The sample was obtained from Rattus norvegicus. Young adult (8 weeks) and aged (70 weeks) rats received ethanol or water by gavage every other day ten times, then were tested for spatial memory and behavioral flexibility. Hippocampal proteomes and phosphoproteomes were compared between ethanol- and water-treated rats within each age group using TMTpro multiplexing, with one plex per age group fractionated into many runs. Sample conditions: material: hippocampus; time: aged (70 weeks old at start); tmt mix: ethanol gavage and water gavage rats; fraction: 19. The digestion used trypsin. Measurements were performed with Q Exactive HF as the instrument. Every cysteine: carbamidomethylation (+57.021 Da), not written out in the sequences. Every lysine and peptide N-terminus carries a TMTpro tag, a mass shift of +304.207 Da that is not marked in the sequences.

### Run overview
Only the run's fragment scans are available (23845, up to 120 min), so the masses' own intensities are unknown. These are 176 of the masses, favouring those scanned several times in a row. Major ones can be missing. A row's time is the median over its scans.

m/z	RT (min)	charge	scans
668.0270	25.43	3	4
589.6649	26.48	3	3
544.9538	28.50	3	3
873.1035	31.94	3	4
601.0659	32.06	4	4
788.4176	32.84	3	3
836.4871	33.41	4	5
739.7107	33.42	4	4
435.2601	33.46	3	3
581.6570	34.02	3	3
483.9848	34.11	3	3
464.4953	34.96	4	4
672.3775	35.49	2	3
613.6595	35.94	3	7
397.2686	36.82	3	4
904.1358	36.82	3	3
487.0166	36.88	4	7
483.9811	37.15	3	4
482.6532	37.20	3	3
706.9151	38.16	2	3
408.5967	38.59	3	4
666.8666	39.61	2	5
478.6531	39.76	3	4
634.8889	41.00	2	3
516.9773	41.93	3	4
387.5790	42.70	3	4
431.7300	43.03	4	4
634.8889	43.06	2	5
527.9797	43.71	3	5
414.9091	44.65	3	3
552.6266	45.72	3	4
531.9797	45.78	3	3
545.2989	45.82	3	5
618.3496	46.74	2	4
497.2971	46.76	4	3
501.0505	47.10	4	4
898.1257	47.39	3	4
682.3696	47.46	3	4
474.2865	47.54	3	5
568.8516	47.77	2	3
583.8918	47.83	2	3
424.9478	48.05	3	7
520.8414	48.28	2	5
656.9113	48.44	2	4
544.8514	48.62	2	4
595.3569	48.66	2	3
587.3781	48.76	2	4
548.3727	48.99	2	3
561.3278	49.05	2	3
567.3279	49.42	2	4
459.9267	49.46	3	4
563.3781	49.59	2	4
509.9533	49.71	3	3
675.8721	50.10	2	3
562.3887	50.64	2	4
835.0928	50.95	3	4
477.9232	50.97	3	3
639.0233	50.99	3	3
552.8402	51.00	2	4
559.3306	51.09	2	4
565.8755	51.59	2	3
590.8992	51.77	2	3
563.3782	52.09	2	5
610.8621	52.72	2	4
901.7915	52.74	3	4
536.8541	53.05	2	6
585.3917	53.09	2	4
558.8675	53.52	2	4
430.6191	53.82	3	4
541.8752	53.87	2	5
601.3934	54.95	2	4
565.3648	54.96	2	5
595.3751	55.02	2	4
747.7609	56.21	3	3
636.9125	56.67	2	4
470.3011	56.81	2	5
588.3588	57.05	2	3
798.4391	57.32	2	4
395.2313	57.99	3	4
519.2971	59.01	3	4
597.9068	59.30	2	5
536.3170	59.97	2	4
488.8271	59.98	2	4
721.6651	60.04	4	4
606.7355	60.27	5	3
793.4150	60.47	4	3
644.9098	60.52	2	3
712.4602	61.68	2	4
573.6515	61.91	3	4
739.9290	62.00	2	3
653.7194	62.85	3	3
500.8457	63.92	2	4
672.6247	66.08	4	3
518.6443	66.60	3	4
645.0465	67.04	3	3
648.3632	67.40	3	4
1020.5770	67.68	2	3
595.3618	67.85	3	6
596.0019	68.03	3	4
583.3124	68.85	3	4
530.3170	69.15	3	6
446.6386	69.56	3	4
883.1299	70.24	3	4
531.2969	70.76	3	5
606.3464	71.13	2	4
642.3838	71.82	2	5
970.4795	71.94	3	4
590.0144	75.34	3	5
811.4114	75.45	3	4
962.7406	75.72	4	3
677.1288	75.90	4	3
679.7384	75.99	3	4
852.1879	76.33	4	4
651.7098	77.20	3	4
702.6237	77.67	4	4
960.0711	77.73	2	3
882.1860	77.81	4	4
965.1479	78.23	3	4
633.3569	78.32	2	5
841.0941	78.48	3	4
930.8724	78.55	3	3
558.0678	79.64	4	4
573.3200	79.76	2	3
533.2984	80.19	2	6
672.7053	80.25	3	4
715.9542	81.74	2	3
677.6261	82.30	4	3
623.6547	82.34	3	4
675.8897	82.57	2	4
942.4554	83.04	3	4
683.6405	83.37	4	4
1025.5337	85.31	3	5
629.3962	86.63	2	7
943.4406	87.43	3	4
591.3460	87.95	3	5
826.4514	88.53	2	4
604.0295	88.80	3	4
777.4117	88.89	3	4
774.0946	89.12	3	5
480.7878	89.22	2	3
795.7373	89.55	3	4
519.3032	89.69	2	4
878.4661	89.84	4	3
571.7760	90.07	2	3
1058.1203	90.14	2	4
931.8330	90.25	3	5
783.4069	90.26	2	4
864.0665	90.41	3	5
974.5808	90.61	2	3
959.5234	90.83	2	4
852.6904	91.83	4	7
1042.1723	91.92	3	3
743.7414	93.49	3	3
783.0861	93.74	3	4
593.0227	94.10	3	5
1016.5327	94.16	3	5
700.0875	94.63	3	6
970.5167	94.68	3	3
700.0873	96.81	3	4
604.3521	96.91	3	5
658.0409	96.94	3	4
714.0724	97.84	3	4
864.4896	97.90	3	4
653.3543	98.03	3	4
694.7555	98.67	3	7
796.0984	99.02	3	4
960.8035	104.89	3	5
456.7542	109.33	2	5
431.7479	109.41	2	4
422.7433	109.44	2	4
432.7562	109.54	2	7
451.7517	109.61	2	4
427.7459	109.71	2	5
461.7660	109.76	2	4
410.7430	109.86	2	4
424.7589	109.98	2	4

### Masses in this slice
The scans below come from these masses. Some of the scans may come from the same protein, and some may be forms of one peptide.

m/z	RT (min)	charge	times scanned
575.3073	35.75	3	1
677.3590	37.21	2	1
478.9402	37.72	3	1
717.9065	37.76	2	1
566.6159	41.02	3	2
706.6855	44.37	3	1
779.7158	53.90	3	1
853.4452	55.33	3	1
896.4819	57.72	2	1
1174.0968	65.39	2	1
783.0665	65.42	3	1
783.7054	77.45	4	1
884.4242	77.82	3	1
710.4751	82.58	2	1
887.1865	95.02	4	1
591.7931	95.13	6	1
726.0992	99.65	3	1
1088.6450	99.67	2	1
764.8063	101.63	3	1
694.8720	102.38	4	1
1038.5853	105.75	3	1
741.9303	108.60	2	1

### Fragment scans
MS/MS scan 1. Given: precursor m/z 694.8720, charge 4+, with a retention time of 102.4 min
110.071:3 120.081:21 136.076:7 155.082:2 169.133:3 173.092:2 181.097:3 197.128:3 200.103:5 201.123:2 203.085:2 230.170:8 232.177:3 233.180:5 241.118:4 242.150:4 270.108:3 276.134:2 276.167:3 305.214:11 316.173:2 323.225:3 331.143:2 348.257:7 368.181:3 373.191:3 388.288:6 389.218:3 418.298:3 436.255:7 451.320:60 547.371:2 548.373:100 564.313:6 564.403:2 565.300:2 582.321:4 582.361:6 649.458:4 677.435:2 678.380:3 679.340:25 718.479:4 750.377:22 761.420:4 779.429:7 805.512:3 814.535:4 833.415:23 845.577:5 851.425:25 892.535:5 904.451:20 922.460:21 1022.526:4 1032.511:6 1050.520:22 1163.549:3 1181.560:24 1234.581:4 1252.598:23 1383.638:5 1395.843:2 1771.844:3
Match: MQDATAQMAMLQFISSGLPK (high, 99%)
Protein: Aconitate hydratase, mitochondrial (Aco2, Q9ER34)
Peak annotations:
ion	m/z
Imm-F	120.08
internal AT-18	155.08
internal AT	173.09
internal AQ	200.10
internal IS	201.12
internal MA	203.09
internal LQ	242.15
internal QF	276.13
cleaved tag	305.21
internal AQM	331.14
internal MLQ	373.19
internal LQF	389.22
b1	436.26
y1	451.32
y2	548.37
b2	564.31
b3	679.34
y4	718.48
b4	750.38
y5	805.51
b5-18	833.42
b5	851.43
y6	892.54
b6-18	904.45
b6	922.46
a7	1022.53
b7-18	1032.51
b7	1050.52
b8-18	1163.55
b8	1181.56
b9-18	1234.58
b9	1252.60
b10	1383.64
b13	1771.84

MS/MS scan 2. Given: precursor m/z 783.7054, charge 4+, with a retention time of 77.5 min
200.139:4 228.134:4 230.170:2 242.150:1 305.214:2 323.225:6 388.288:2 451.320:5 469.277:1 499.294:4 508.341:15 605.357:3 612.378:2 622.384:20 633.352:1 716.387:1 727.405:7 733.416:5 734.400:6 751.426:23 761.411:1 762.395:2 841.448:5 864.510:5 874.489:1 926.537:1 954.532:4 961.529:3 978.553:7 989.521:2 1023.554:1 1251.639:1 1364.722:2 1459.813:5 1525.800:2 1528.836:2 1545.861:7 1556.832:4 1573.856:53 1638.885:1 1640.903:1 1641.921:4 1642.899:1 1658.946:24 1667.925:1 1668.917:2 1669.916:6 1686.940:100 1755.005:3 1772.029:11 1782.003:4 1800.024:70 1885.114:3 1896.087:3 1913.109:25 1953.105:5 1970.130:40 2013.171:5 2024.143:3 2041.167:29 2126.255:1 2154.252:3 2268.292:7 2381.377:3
Match: FRGHLDNISNNLLIGAINIENGK selected as M+1 (medium, 75%); else FRGHLDNISN[Deamidated]NLLIGAINIENGK (very low, 5%); else FRGHLDN[Deamidated]ISNNLLIGAINIENGK (very low, 5%)
Protein: Aconitate hydratase, mitochondrial (Aco2, Q9ER34)
Peak annotations (top candidate):
ion	m/z
internal IGA	242.15
cleaved tag	305.21
y1	451.32
y2	508.34
y3-17	605.36
y3	622.38
y4-18	733.42
y4-17	734.40
y4	751.43
y5	864.51
y6-17	961.53
y6	978.55
y16-17	1970.13

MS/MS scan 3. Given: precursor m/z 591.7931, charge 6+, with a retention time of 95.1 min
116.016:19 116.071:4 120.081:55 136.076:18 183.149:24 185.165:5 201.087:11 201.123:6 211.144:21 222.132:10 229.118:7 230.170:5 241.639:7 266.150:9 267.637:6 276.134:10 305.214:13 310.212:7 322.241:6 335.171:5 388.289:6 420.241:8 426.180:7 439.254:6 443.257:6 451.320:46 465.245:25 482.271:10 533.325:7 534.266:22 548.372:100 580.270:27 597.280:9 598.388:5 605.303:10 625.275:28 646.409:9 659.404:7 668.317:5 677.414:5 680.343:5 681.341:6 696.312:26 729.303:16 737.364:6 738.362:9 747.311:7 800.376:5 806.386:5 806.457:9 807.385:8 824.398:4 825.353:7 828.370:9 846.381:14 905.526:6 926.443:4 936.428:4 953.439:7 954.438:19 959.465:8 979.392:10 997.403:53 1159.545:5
Match: CCAEGDPPACYGTVLAEFQPLVEEPK (fairly high, 90%)
Protein: Albumin (Alb, P02770)
Peak annotations:
ion	m/z
Imm-F	120.08
Imm-Y	136.08
internal PL-28	183.15
internal AE	201.09
internal TV	201.12
internal PL	211.14
internal VE	229.12
internal PPA	266.15
internal FQ	276.13
cleaved tag	305.21
internal PLV	310.21
internal PPAC	426.18
internal PLVE	439.25
y1	451.32
b1	465.25
y2	548.37
a2	597.28
b2	625.28
y3-18	659.40
a3	668.32
y3	677.41
b3	696.31
y4	806.46
b4	825.35
y5	905.53
b6-18	979.39
b6	997.40

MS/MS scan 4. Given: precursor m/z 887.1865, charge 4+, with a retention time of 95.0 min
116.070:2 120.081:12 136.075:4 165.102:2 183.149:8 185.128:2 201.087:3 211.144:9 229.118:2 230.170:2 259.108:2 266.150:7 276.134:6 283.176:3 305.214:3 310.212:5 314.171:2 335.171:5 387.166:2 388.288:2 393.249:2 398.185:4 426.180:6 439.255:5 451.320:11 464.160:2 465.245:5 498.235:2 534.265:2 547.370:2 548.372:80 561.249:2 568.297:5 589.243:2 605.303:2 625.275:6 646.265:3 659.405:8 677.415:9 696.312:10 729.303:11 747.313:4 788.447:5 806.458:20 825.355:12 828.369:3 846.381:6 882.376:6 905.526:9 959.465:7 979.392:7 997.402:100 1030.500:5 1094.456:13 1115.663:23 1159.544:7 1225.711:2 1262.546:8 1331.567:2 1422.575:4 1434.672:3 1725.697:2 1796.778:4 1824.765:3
The same neutral mass as scan 3, at another charge and at about the same time. The peaks in common include that scan's b3, b4, b6, y1, y2, y3, y4 and y5.
Match: CCAEGDPPACYGTVLAEFQPLVEEPK (high, 99%)
Protein: Albumin (Alb, P02770)
Peak annotations:
ion	m/z
Imm-F	120.08
Imm-Y	136.08
internal PL-28	183.15
internal LA	185.13
internal AE	201.09
internal PL	211.14
internal VE	229.12
internal PPA	266.15
internal FQ	276.13
cleaved tag	305.21
internal PLV	310.21
internal LAE	314.17
internal PPAC	426.18
internal PLVE	439.26
y1	451.32
b1	465.25
y2	548.37
internal PLVEE	568.30
internal PPACY	589.24
b2	625.28
internal PPACYG	646.27
y3-18	659.41
y3	677.42
b3	696.31
y4-18	788.45
y4	806.46
b4	825.36
b5	882.38
y5	905.53
b6-18	979.39
b6	997.40
b7	1094.46
y7	1115.66
y8-18	1225.71
b9	1262.55
b10	1422.58
b13-18	1725.70
b14-18	1824.77

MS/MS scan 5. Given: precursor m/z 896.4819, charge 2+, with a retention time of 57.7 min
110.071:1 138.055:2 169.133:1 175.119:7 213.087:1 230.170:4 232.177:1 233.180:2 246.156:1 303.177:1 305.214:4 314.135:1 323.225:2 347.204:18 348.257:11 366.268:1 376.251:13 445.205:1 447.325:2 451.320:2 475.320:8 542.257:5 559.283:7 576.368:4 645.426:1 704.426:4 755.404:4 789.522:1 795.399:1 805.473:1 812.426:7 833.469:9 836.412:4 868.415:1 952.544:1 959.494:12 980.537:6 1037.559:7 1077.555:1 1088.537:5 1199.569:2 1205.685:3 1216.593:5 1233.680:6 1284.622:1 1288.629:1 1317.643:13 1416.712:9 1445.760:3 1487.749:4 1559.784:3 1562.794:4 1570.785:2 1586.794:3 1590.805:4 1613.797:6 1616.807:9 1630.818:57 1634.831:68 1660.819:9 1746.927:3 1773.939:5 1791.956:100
Match: AVTQEFGPVPDTAR (high, 99%)
Protein: Aconitate hydratase, mitochondrial (Aco2, Q9ER34)
Peak annotations:
ion	m/z
y1	175.12
y2	246.16
cleaved tag	305.21
internal PDT	314.14
y3	347.20
a1	348.26
b1	376.25
y4-17	445.21
a2	447.33
b2	475.32
y5-17	542.26
y5	559.28
b3	576.37
b4	704.43
y7	755.40
y8-17	795.40
a5	805.47
y8	812.43
b5	833.47
a6	952.54
y9	959.49
b6	980.54
b7	1037.56
y10	1088.54
y11-17	1199.57
a9	1205.69
y11	1216.59
b9	1233.68
y12	1317.64
y13	1416.71
b11	1445.76
parent	1791.96

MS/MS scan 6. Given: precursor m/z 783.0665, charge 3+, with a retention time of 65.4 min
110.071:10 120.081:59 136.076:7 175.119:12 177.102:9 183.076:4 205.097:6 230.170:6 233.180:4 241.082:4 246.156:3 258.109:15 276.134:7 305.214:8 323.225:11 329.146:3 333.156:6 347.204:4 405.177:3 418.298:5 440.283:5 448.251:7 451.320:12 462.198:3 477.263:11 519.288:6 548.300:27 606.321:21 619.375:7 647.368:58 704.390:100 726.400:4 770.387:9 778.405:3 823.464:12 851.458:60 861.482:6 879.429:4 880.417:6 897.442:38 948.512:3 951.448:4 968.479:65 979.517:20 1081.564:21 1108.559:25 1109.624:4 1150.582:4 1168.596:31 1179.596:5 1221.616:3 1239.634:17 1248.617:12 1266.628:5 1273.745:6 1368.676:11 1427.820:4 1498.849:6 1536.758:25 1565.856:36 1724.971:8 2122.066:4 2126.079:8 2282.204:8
Match: GDAVGFQEASLAQYSATTAR (high, 99%)
Protein: Protein bassoon (Bsn, O88778)
Peak annotations:
ion	m/z
Imm-F	120.08
Imm-Y	136.08
y1	175.12
internal GF-28	177.10
internal GF	205.10
y2	246.16
internal QE	258.11
internal FQ	276.13
cleaved tag	305.21
internal QEA	329.15
internal GFQ	333.16
y3	347.20
internal FQE	405.18
y4	448.25
internal GFQE	462.20
b2	477.26
y5	519.29
b3	548.30
y6	606.32
a4	619.38
b4	647.37
b5	704.39
a6	823.46
b6	851.46
y8-18	879.43
y8-17	880.42
y8	897.44
y9-17	951.45
y9	968.48
b7	979.52
y10	1081.56
b8	1108.56
y11-18	1150.58
y11	1168.60
b9	1179.60
y12-18	1221.62
y12	1239.63
b10-18	1248.62
b10	1266.63
y13	1368.68

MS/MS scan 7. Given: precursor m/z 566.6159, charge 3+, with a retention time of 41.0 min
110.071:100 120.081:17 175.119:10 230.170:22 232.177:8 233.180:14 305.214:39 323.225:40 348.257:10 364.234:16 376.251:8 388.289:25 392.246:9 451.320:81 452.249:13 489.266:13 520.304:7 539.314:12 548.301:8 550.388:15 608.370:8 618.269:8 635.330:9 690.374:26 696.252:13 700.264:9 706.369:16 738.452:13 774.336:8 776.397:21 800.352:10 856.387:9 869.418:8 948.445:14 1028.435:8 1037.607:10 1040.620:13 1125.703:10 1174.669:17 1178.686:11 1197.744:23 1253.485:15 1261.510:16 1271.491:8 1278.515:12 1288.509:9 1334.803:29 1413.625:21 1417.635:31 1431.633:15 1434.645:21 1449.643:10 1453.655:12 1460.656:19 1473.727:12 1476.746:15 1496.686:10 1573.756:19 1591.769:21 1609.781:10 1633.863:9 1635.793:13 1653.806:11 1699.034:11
Match: no reliable match

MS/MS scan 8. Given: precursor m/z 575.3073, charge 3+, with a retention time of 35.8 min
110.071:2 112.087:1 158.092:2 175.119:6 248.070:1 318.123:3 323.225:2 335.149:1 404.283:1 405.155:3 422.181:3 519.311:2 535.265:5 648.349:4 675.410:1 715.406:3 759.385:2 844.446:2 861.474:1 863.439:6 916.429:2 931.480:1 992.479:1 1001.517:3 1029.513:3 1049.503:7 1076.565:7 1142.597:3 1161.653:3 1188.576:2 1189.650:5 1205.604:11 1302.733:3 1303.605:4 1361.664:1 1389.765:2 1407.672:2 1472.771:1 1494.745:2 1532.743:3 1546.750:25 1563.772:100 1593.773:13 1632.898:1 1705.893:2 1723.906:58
Match: VDRGESQILSCR (high, 99%)
Protein: Urea transporter 1 (Slc14a1, A0A8I5ZWN6)
Peak annotations:
ion	m/z
Imm-R-17	112.09
y1-17	158.09
y1	175.12
y2-17	318.12
y2	335.15
b1	404.28
y3-17	405.16
y3	422.18
b2	519.31
y4	535.27
y5	648.35
b3	675.41
b4-17	715.41
y6-17	759.39
b5-17	844.45
b5	861.47
y7	863.44
b6-17	931.48
y8	992.48
y9	1049.50
b7	1076.57
a8	1161.65
y10-17	1188.58
b8	1189.65
y10	1205.60
b9	1302.73
y11-17	1303.61
b10	1389.77
parent	1723.91

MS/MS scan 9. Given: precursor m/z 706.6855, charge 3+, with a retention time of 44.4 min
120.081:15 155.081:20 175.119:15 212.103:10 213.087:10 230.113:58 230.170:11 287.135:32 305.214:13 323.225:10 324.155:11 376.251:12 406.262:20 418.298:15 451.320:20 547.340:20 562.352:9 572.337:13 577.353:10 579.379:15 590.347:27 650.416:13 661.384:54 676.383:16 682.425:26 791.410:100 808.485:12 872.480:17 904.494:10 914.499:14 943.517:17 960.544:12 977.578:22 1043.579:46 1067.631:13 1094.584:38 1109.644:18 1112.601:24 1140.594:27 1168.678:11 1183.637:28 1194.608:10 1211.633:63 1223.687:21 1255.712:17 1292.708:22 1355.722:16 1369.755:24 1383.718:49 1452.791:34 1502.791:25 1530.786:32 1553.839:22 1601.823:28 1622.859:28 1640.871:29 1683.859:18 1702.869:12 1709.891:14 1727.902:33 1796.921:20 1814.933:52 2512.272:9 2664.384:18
Match: AADKDNCFATEGPN (high, 99%)
Protein: Albumin (Alb, P02770)
Peak annotations:
ion	m/z
Imm-F	120.08
y2-18	212.10
y2-17	213.09
y2	230.11
y3	287.14
cleaved tag	305.21
b1	376.25
b5	1109.64
b6	1223.69
a7	1355.72
b7	1383.72
a8	1502.79
b8	1530.79
b9	1601.82
b10	1702.87

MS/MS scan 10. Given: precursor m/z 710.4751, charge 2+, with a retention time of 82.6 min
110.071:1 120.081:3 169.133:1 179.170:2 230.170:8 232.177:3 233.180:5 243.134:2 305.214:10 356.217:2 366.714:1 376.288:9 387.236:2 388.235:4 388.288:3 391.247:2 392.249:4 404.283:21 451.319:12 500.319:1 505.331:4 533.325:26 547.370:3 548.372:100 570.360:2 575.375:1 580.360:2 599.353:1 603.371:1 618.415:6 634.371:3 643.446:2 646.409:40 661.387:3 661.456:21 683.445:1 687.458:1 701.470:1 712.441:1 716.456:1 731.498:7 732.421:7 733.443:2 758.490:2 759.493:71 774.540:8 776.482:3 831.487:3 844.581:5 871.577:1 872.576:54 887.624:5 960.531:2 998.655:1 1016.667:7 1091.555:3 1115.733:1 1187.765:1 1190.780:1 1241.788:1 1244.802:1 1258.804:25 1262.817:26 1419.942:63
Match: VELLLPK (fairly high, 85%); else VEILIPK (very low, 15%)
Protein: Mitochondrial pyruvate carrier 2 (Mpc2, P38718)
Peak annotations (top candidate):
ion	m/z
internal EL	243.13
cleaved tag	305.21
internal ELL	356.22
a1	376.29
b1	404.28
y1	451.32
y6-17(2+)	500.32
a2	505.33
b2	533.33
y2	548.37
a3	618.42
y3-18	643.45
b3	646.41
y3	661.46
parent-18(2+)	701.47
a4	731.50
b4	759.49
y4	774.54
a5	844.58
b5	872.58
y5	887.62
y6-18	998.66
y6	1016.67
parent	1419.94
Probably mixed in: SIEVENDFLPVEK (3+), giving y2 580.36, b3 634.37, b4 733.44, y4 776.48, b7 1091.56

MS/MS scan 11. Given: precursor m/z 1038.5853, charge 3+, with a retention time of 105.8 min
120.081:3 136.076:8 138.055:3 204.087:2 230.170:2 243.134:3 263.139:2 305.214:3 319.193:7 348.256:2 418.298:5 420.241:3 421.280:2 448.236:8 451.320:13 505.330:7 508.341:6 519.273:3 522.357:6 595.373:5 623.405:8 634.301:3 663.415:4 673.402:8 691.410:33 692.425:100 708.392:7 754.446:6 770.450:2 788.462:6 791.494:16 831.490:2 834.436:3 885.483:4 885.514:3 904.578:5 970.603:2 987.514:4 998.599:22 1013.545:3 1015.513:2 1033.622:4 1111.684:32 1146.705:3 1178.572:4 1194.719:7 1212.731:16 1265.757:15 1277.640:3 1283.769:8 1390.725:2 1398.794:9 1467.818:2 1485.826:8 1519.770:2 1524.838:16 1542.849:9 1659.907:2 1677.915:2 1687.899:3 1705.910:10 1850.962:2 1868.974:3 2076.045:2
Match: LSWPPLLTADSGYYVLELVPSGK (high, 99%)
Protein: von Willebrand factor A domain-containing protein 1 (Vwa1, Q642A6)
Peak annotations:
ion	m/z
Imm-Y	136.08
internal LE	243.13
internal YV	263.14
cleaved tag	305.21
b1	418.30
internal PPLL	421.28
y1	451.32
b2	505.33
y2	508.34
y3	595.37
a3	663.42
b3-18	673.40
b3	691.41
y4	692.43
b4-18	770.45
b4	788.46
y5	791.49
b5	885.51
y6	904.58
a6	970.60
b6	998.60
y7	1033.62
b7	1111.68
y8	1146.71
b8-18	1194.72
b8	1212.73
b9-18	1265.76
b9	1283.77
b10	1398.79
b11-18	1467.82
b11	1485.83
b12-18	1524.84
b12	1542.85
a13	1677.92
b13-18	1687.90
b13	1705.91
b14-18	1850.96
b14	1868.97

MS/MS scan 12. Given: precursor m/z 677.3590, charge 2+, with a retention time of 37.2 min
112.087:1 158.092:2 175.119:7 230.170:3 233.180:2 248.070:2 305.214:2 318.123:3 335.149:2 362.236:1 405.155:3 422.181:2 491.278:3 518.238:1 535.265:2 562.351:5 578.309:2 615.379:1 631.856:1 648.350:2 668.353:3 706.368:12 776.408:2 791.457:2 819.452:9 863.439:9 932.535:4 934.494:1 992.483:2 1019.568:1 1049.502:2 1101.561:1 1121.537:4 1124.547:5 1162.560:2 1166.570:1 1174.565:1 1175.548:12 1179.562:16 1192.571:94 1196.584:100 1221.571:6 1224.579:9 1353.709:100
Relative to scan 8, the neutral mass is about 370.20 Da lighter. Shared peaks include that scan's y1, y2, y3, y4, y5, y7 and y8. Shifted by that mass: that scan's b5 to 491.28 (b2 here), b7 to 706.37 (b4 here), b8 to 819.45 (b5 here), b9 to 932.54 (b6 here), b10 to 1019.57 (b7 here).
Match: GESQILSCR (high, 99%)
Protein: Urea transporter 1 (Slc14a1, A0A8I5ZWN6)
Peak annotations:
ion	m/z
Imm-R-17	112.09
y1-17	158.09
y1	175.12
cleaved tag	305.21
y2-17	318.12
y2	335.15
b1	362.24
y3-17	405.16
y3	422.18
b2	491.28
y4-17	518.24
y4	535.27
b3	578.31
y5	648.35
parent-18(2+)	668.35
b4	706.37
y6	776.41
a5	791.46
b5	819.45
y7	863.44
b6	932.54
y8	992.48
b7	1019.57
parent	1353.71

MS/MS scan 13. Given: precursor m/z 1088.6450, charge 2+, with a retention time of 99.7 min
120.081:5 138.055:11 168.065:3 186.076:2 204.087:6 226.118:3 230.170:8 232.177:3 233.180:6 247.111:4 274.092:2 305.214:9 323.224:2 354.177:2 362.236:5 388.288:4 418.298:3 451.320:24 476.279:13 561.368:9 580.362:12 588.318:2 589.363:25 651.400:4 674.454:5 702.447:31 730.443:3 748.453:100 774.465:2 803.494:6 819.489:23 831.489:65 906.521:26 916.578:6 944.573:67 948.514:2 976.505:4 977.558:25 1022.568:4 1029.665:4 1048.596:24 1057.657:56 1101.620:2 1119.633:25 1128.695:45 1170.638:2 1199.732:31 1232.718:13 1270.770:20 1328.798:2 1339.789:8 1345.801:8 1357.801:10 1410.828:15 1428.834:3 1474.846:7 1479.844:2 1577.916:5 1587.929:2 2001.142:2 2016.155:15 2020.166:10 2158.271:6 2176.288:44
Match: GNLLELLAAASAPAEK (high, 99%)
Protein: von Willebrand factor A domain-containing protein 1 (Vwa1, Q642A6)
Peak annotations:
ion	m/z
cleaved tag	305.21
b1	362.24
y1	451.32
b2	476.28
a3	561.37
y2	580.36
b3	589.36
y3	651.40
a4	674.45
b4	702.45
y4-18	730.44
y4	748.45
a5	803.49
y5	819.49
b5	831.49
y6	906.52
a6	916.58
b6	944.57
y7	977.56
a7	1029.67
y8	1048.60
b7	1057.66
y9-18	1101.62
y9	1119.63
b8	1128.70
b9	1199.73
y10	1232.72
b10	1270.77
b11-18	1339.79
y11	1345.80
b11	1357.80
b12-18	1410.83
b12	1428.83
y12	1474.85
y13	1587.93
parent	2176.29

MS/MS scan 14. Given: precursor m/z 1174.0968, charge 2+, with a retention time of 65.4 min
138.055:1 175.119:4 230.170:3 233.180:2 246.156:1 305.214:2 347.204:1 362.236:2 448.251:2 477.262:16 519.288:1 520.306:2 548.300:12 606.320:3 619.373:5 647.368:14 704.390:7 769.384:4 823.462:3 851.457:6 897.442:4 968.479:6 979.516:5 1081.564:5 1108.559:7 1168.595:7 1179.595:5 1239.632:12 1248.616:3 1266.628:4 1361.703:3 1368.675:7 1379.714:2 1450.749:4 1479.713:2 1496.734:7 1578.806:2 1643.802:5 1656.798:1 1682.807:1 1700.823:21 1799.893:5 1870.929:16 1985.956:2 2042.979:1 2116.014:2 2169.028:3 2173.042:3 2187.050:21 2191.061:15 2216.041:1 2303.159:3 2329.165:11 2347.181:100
Same neutral mass as scan 6, at another charge and at about the same time. Recurring here: scan 6's y5, y6, y8, y9, y10, y11, y12 and y13.
Match: GDAVGFQEASLAQYSATTAR (high, 99%)
Protein: Protein bassoon (Bsn, O88778)
Peak annotations:
ion	m/z
y1	175.12
y2	246.16
cleaved tag	305.21
y3	347.20
b1	362.24
y4	448.25
b2	477.26
y5	519.29
a3	520.31
b3	548.30
y6	606.32
a4	619.37
b4	647.37
b5	704.39
y7	769.38
a6	823.46
b6	851.46
y8	897.44
y9	968.48
b7	979.52
y10	1081.56
b8	1108.56
y11	1168.60
b9	1179.60
y12	1239.63
b10-18	1248.62
b10	1266.63
b11-18	1361.70
y13	1368.68
b11	1379.71
b12	1450.75
y14-17	1479.71
y14	1496.73
b13	1578.81
y15	1643.80
y16-18	1682.81
y16	1700.82
y17	1799.89
y18	1870.93
y19	1985.96
parent	2347.18

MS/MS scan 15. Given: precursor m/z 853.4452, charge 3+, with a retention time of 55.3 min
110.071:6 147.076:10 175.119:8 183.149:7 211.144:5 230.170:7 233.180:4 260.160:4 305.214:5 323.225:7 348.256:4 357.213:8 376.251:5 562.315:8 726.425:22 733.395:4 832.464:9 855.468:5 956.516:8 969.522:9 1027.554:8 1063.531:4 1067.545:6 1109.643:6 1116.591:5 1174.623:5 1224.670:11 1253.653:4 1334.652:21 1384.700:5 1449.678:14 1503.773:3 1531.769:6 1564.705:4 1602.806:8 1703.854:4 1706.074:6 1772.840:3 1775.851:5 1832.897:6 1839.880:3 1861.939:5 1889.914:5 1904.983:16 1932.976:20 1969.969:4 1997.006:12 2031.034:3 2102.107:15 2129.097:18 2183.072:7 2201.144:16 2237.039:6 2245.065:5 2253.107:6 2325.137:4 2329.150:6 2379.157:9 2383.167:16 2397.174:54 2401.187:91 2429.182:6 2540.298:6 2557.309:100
Match: AADKDN[Deamidated]CFATEGPNLVAR (high, 99%)
Protein: Albumin (Alb, P02770)
Peak annotations:
ion	m/z
y1	175.12
cleaved tag	305.21
a1	348.26
b1	376.25
b3	562.32
y7	726.43
y8	855.47
y9	956.52
y10	1027.55
b5	1109.64
y11	1174.62
b6	1224.67
y12	1334.65
b7	1384.70
y13	1449.68
a8	1503.77
b8	1531.77
y14	1564.71
b9	1602.81
b10	1703.85
b11	1832.90
b12	1889.91
y15	1997.01
y17	2183.07

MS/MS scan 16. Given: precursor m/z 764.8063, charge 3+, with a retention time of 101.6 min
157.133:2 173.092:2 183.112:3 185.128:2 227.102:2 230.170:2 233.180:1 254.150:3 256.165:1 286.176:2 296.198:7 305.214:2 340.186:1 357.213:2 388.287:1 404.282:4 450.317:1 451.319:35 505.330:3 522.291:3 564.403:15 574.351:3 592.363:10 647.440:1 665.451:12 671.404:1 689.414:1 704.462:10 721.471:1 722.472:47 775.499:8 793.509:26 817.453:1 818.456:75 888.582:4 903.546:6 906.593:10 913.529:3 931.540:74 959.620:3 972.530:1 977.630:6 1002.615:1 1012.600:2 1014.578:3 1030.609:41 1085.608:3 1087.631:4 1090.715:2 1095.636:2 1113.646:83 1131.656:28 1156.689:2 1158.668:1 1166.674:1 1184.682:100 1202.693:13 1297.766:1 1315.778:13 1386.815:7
Match: VTSPEIVTALAIAGTLK (high, 99%)
Protein: Aconitate hydratase, mitochondrial (Aco2, Q9ER34)
Peak annotations:
ion	m/z
internal AL-28	157.13
internal TA	173.09
internal AL	185.13
internal PE	227.10
internal ALA	256.17
internal TAL	286.18
cleaved tag	305.21
internal PEI	340.19
internal TALA	357.21
b1	404.28
y1	451.32
b2	505.33
y2	564.40
b3-18	574.35
b3	592.36
y3-18	647.44
y3	665.45
b4-18	671.40
b4	689.41
y4-18	704.46
y4	722.47
y5-18	775.50
y5	793.51
b5	818.46
y6-18	888.58
a6	903.55
y6	906.59
b6-18	913.53
b6	931.54
y7-18	959.62
y7	977.63
a7	1002.62
b7-18	1012.60
b7	1030.61
y8	1090.72
b8-18	1113.65
b8	1131.66
b9-18	1184.68
b9	1202.69
b10-18	1297.77
b10	1315.78
b11	1386.82

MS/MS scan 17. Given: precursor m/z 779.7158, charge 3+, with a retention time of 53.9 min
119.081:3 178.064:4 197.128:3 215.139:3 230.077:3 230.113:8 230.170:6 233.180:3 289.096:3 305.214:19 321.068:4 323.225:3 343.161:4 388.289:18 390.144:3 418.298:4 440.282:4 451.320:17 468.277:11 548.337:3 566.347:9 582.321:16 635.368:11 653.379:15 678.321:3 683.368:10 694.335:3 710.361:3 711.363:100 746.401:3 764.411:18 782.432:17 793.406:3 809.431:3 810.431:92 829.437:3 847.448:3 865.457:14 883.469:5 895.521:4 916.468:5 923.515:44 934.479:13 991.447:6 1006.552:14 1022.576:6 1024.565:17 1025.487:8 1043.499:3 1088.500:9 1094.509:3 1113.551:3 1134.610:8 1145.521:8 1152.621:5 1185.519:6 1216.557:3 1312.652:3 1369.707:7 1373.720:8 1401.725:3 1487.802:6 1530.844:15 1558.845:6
Match: YNEVLTQCCTE[Dehydrated]SDK (medium, 70%); else YNEVLTQCCT[Dehydrated]ESDK (very low, 15%)
Protein: Albumin (Alb, P02770)
Peak annotations (top candidate):
ion	m/z
internal LT-18	197.13
internal LT	215.14
internal TQ	230.11
internal QC	289.10
cleaved tag	305.21
internal CC	321.07
internal NEV	343.16
internal TQC	390.14
a1	440.28
y1	451.32
b1	468.28
y2-18	548.34
y2	566.35
b2	582.32
y3-18	635.37
y3	653.38
a3	683.37
b3-17	694.34
b3	711.36
y4-18	746.40
y4	764.41
a4	782.43
b4-17	793.41
b4	810.43
y5-18	847.45
y5	865.46
a5	895.52
b5	923.52
b6-18	1006.55
b6	1024.57
y6	1025.49
b7-18	1134.61
b7	1152.62
y7	1185.52
b8	1312.65

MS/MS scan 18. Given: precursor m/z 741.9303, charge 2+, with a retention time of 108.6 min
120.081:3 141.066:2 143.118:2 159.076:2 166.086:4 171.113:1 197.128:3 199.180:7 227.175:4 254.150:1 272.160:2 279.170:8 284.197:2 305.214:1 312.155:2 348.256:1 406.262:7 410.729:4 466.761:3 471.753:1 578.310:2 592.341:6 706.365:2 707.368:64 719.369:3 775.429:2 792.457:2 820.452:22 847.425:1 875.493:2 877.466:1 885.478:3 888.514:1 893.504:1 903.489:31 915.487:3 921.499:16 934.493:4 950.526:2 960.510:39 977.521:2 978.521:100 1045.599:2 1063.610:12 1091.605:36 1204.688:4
Match: TWDLTGLLLF (high, 99%)
Protein: Contactin-associated protein 1 (Cntnap1, P97846)
Peak annotations:
ion	m/z
Imm-F	120.08
internal TG-18	141.07
internal GL-28	143.12
internal TG	159.08
y1	166.09
internal GL	171.11
internal LL-28	199.18
internal LL	227.18
internal LTG-18	254.15
internal LTG	272.16
y2	279.17
internal GLL	284.20
cleaved tag	305.21
b1	406.26
b2	592.34
b3	707.37
a4	792.46
b4	820.45
a5	893.50
b5-18	903.49
b5	921.50
a6	950.53
b6-18	960.51
b6	978.52
a7	1063.61
b7	1091.61
b8	1204.69

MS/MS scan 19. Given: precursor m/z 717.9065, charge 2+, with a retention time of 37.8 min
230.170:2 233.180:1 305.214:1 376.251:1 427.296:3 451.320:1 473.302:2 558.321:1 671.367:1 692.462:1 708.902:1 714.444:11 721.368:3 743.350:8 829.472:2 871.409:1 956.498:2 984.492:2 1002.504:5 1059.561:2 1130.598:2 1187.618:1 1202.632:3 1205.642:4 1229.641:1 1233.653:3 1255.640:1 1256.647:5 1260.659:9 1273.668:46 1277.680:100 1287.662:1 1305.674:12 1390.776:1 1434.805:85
Match: ATEDQLK with a sodium ion in place of a proton (+21.982 Da) (unlocalised) (low, 40%)
Protein: Albumin (Alb, P02770), if the peptide is right
Peak annotations:
ion	m/z
cleaved tag	305.21
b1	376.25
y1	451.32
y3	692.46
parent-18(2+)	708.90
b4	743.35
y4	829.47
b5	871.41
a6	956.50
b6	984.49
y6	1059.56
parent	1434.81

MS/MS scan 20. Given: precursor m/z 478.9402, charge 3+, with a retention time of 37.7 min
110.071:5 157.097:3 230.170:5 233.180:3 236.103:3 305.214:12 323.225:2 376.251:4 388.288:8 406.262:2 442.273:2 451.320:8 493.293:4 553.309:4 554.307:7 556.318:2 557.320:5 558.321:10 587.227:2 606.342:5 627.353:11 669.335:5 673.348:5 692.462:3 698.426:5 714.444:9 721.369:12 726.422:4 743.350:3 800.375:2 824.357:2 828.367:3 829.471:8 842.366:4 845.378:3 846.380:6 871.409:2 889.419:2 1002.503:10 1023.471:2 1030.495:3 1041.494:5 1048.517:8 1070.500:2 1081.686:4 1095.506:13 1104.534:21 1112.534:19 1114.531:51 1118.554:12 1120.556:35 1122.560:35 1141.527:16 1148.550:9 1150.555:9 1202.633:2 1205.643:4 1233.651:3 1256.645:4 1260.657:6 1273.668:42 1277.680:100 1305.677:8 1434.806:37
Match: ATEDQLK with a sodium ion in place of a proton (+21.982 Da) (unlocalised) (low, 40%)
Protein: Albumin (Alb, P02770), if the peptide is right
Peak annotations:
ion	m/z
cleaved tag	305.21
b1	376.25
y1	451.32
b3	606.34
y3	692.46
b4	743.35
y4	829.47
b5	871.41
parent	1434.81

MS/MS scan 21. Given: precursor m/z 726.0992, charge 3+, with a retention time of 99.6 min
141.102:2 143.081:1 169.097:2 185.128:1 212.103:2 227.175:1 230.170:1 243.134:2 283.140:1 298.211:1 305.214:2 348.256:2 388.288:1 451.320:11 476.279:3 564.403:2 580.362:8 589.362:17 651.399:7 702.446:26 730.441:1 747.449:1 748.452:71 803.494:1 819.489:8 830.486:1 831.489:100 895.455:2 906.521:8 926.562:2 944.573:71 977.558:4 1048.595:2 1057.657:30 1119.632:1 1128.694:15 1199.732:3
Same neutral mass as scan 13, in a different charge state and at about the same time. Shared peaks include that scan's y2, y3, y4, y5, y6, y7, y8 and y9.
Match: GNLLELLAAASAPAEK (high, 99%)
Protein: von Willebrand factor A domain-containing protein 1 (Vwa1, Q642A6)
Peak annotations:
ion	m/z
internal AP-28	141.10
internal AA	143.08
internal AP	169.10
internal LA	185.13
internal LL	227.18
internal LE	243.13
internal LLA	298.21
cleaved tag	305.21
y1	451.32
b2	476.28
y2	580.36
b3	589.36
y3	651.40
b4	702.45
y4-18	730.44
y4	748.45
a5	803.49
y5	819.49
b5	831.49
y6	906.52
b6-18	926.56
b6	944.57
y7	977.56
y8	1048.60
b7	1057.66
y9	1119.63
b8	1128.69
b9	1199.73

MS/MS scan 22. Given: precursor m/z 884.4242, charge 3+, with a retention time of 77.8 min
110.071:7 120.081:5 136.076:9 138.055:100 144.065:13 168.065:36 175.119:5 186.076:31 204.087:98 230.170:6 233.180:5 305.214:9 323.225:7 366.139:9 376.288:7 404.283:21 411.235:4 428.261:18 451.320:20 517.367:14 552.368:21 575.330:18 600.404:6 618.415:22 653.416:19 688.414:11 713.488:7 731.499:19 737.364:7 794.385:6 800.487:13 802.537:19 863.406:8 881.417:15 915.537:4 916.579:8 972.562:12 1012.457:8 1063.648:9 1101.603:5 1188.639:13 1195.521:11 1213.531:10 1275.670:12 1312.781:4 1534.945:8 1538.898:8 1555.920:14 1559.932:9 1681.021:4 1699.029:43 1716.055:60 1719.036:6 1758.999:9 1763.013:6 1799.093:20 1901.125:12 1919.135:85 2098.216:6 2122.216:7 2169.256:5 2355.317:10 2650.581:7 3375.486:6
Match: ESTDGSMNSYSSEGNLIFPGVR (high, 99%)
Protein: Regulating synaptic membrane exocytosis protein 2 (Rims2, Q9JIS1)
Peak annotations:
ion	m/z
Imm-F	120.08
Imm-Y	136.08
y1	175.12
cleaved tag	305.21
y4-17	411.24
y4	428.26
y5	575.33
y6	688.41
b4	737.36
b5	794.39
b6-18	863.41
b6	881.42
y8	915.54
y9	972.56
b7	1012.46
y10	1101.60
y11	1188.64
b9-18	1195.52
b9	1213.53
y12	1275.67

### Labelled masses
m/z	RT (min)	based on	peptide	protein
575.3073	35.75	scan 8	VDRGESQILSCR	Slc14a1
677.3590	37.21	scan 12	GESQILSCR	Slc14a1
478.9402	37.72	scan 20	ATEDQLK plus a sodium ion in place of a proton (+21.982 Da), site not determined (only a guess)	Alb, if the peptide is right
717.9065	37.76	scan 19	ATEDQLK + a sodium ion in place of a proton (+21.982 Da) (site open) (only a guess)	Alb, if the peptide is right
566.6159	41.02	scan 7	unknown	-
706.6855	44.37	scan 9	AADKDNCFATEGPN	Alb
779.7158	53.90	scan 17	YNEVLTQCCTE[Dehydrated]SDK (site uncertain)	Alb
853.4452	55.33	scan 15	AADKDN[Deamidated]CFATEGPNLVAR	Alb
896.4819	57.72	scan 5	AVTQEFGPVPDTAR	Aco2
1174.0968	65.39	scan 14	GDAVGFQEASLAQYSATTAR	Bsn
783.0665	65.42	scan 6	GDAVGFQEASLAQYSATTAR	Bsn
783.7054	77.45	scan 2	FRGHLDNISNNLLIGAINIENGK selected as M+1 (uncertain)	Aco2
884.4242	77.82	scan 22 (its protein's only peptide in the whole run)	ESTDGSMNSYSSEGNLIFPGVR	Rims2 (rests on one peptide)
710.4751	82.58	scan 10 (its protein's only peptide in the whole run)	VELLLPK	Mpc2 (rests on one peptide)
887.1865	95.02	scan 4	CCAEGDPPACYGTVLAEFQPLVEEPK	Alb
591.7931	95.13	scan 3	CCAEGDPPACYGTVLAEFQPLVEEPK	Alb
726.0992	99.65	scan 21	GNLLELLAAASAPAEK	Vwa1
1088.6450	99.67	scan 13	GNLLELLAAASAPAEK	Vwa1
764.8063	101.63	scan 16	VTSPEIVTALAIAGTLK	Aco2
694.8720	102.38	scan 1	MQDATAQMAMLQFISSGLPK	Aco2
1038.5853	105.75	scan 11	LSWPPLLTADSGYYVLELVPSGK	Vwa1
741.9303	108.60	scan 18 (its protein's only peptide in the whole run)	TWDLTGLLLF	Cntnap1 (rests on one peptide)

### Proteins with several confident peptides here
- Scans 1, 2, 5 and 16: 4 peptides of Aconitate hydratase, mitochondrial (Aco2, Q9ER34). These scans cover residues 98-117, 490-506, 606-628 and 635-648 of its 780 residues.
- Scans 3, 4, 9, 15 and 17: 4 peptides of Albumin (Alb, P02770). These scans cover residues 185-198, 384-409 and 585-602 of its 608 residues. Scans 19 and 20 may belong here too.
- Scans 8 and 12: 2 peptides of Urea transporter 1 (Slc14a1, A0A8I5ZWN6). These scans cover residues 66-77 of its 440 residues.
- Scans 11, 13 and 21: 2 peptides of von Willebrand factor A domain-containing protein 1 (Vwa1, Q642A6). These scans cover residues 173-188 and 230-252 of its 415 residues.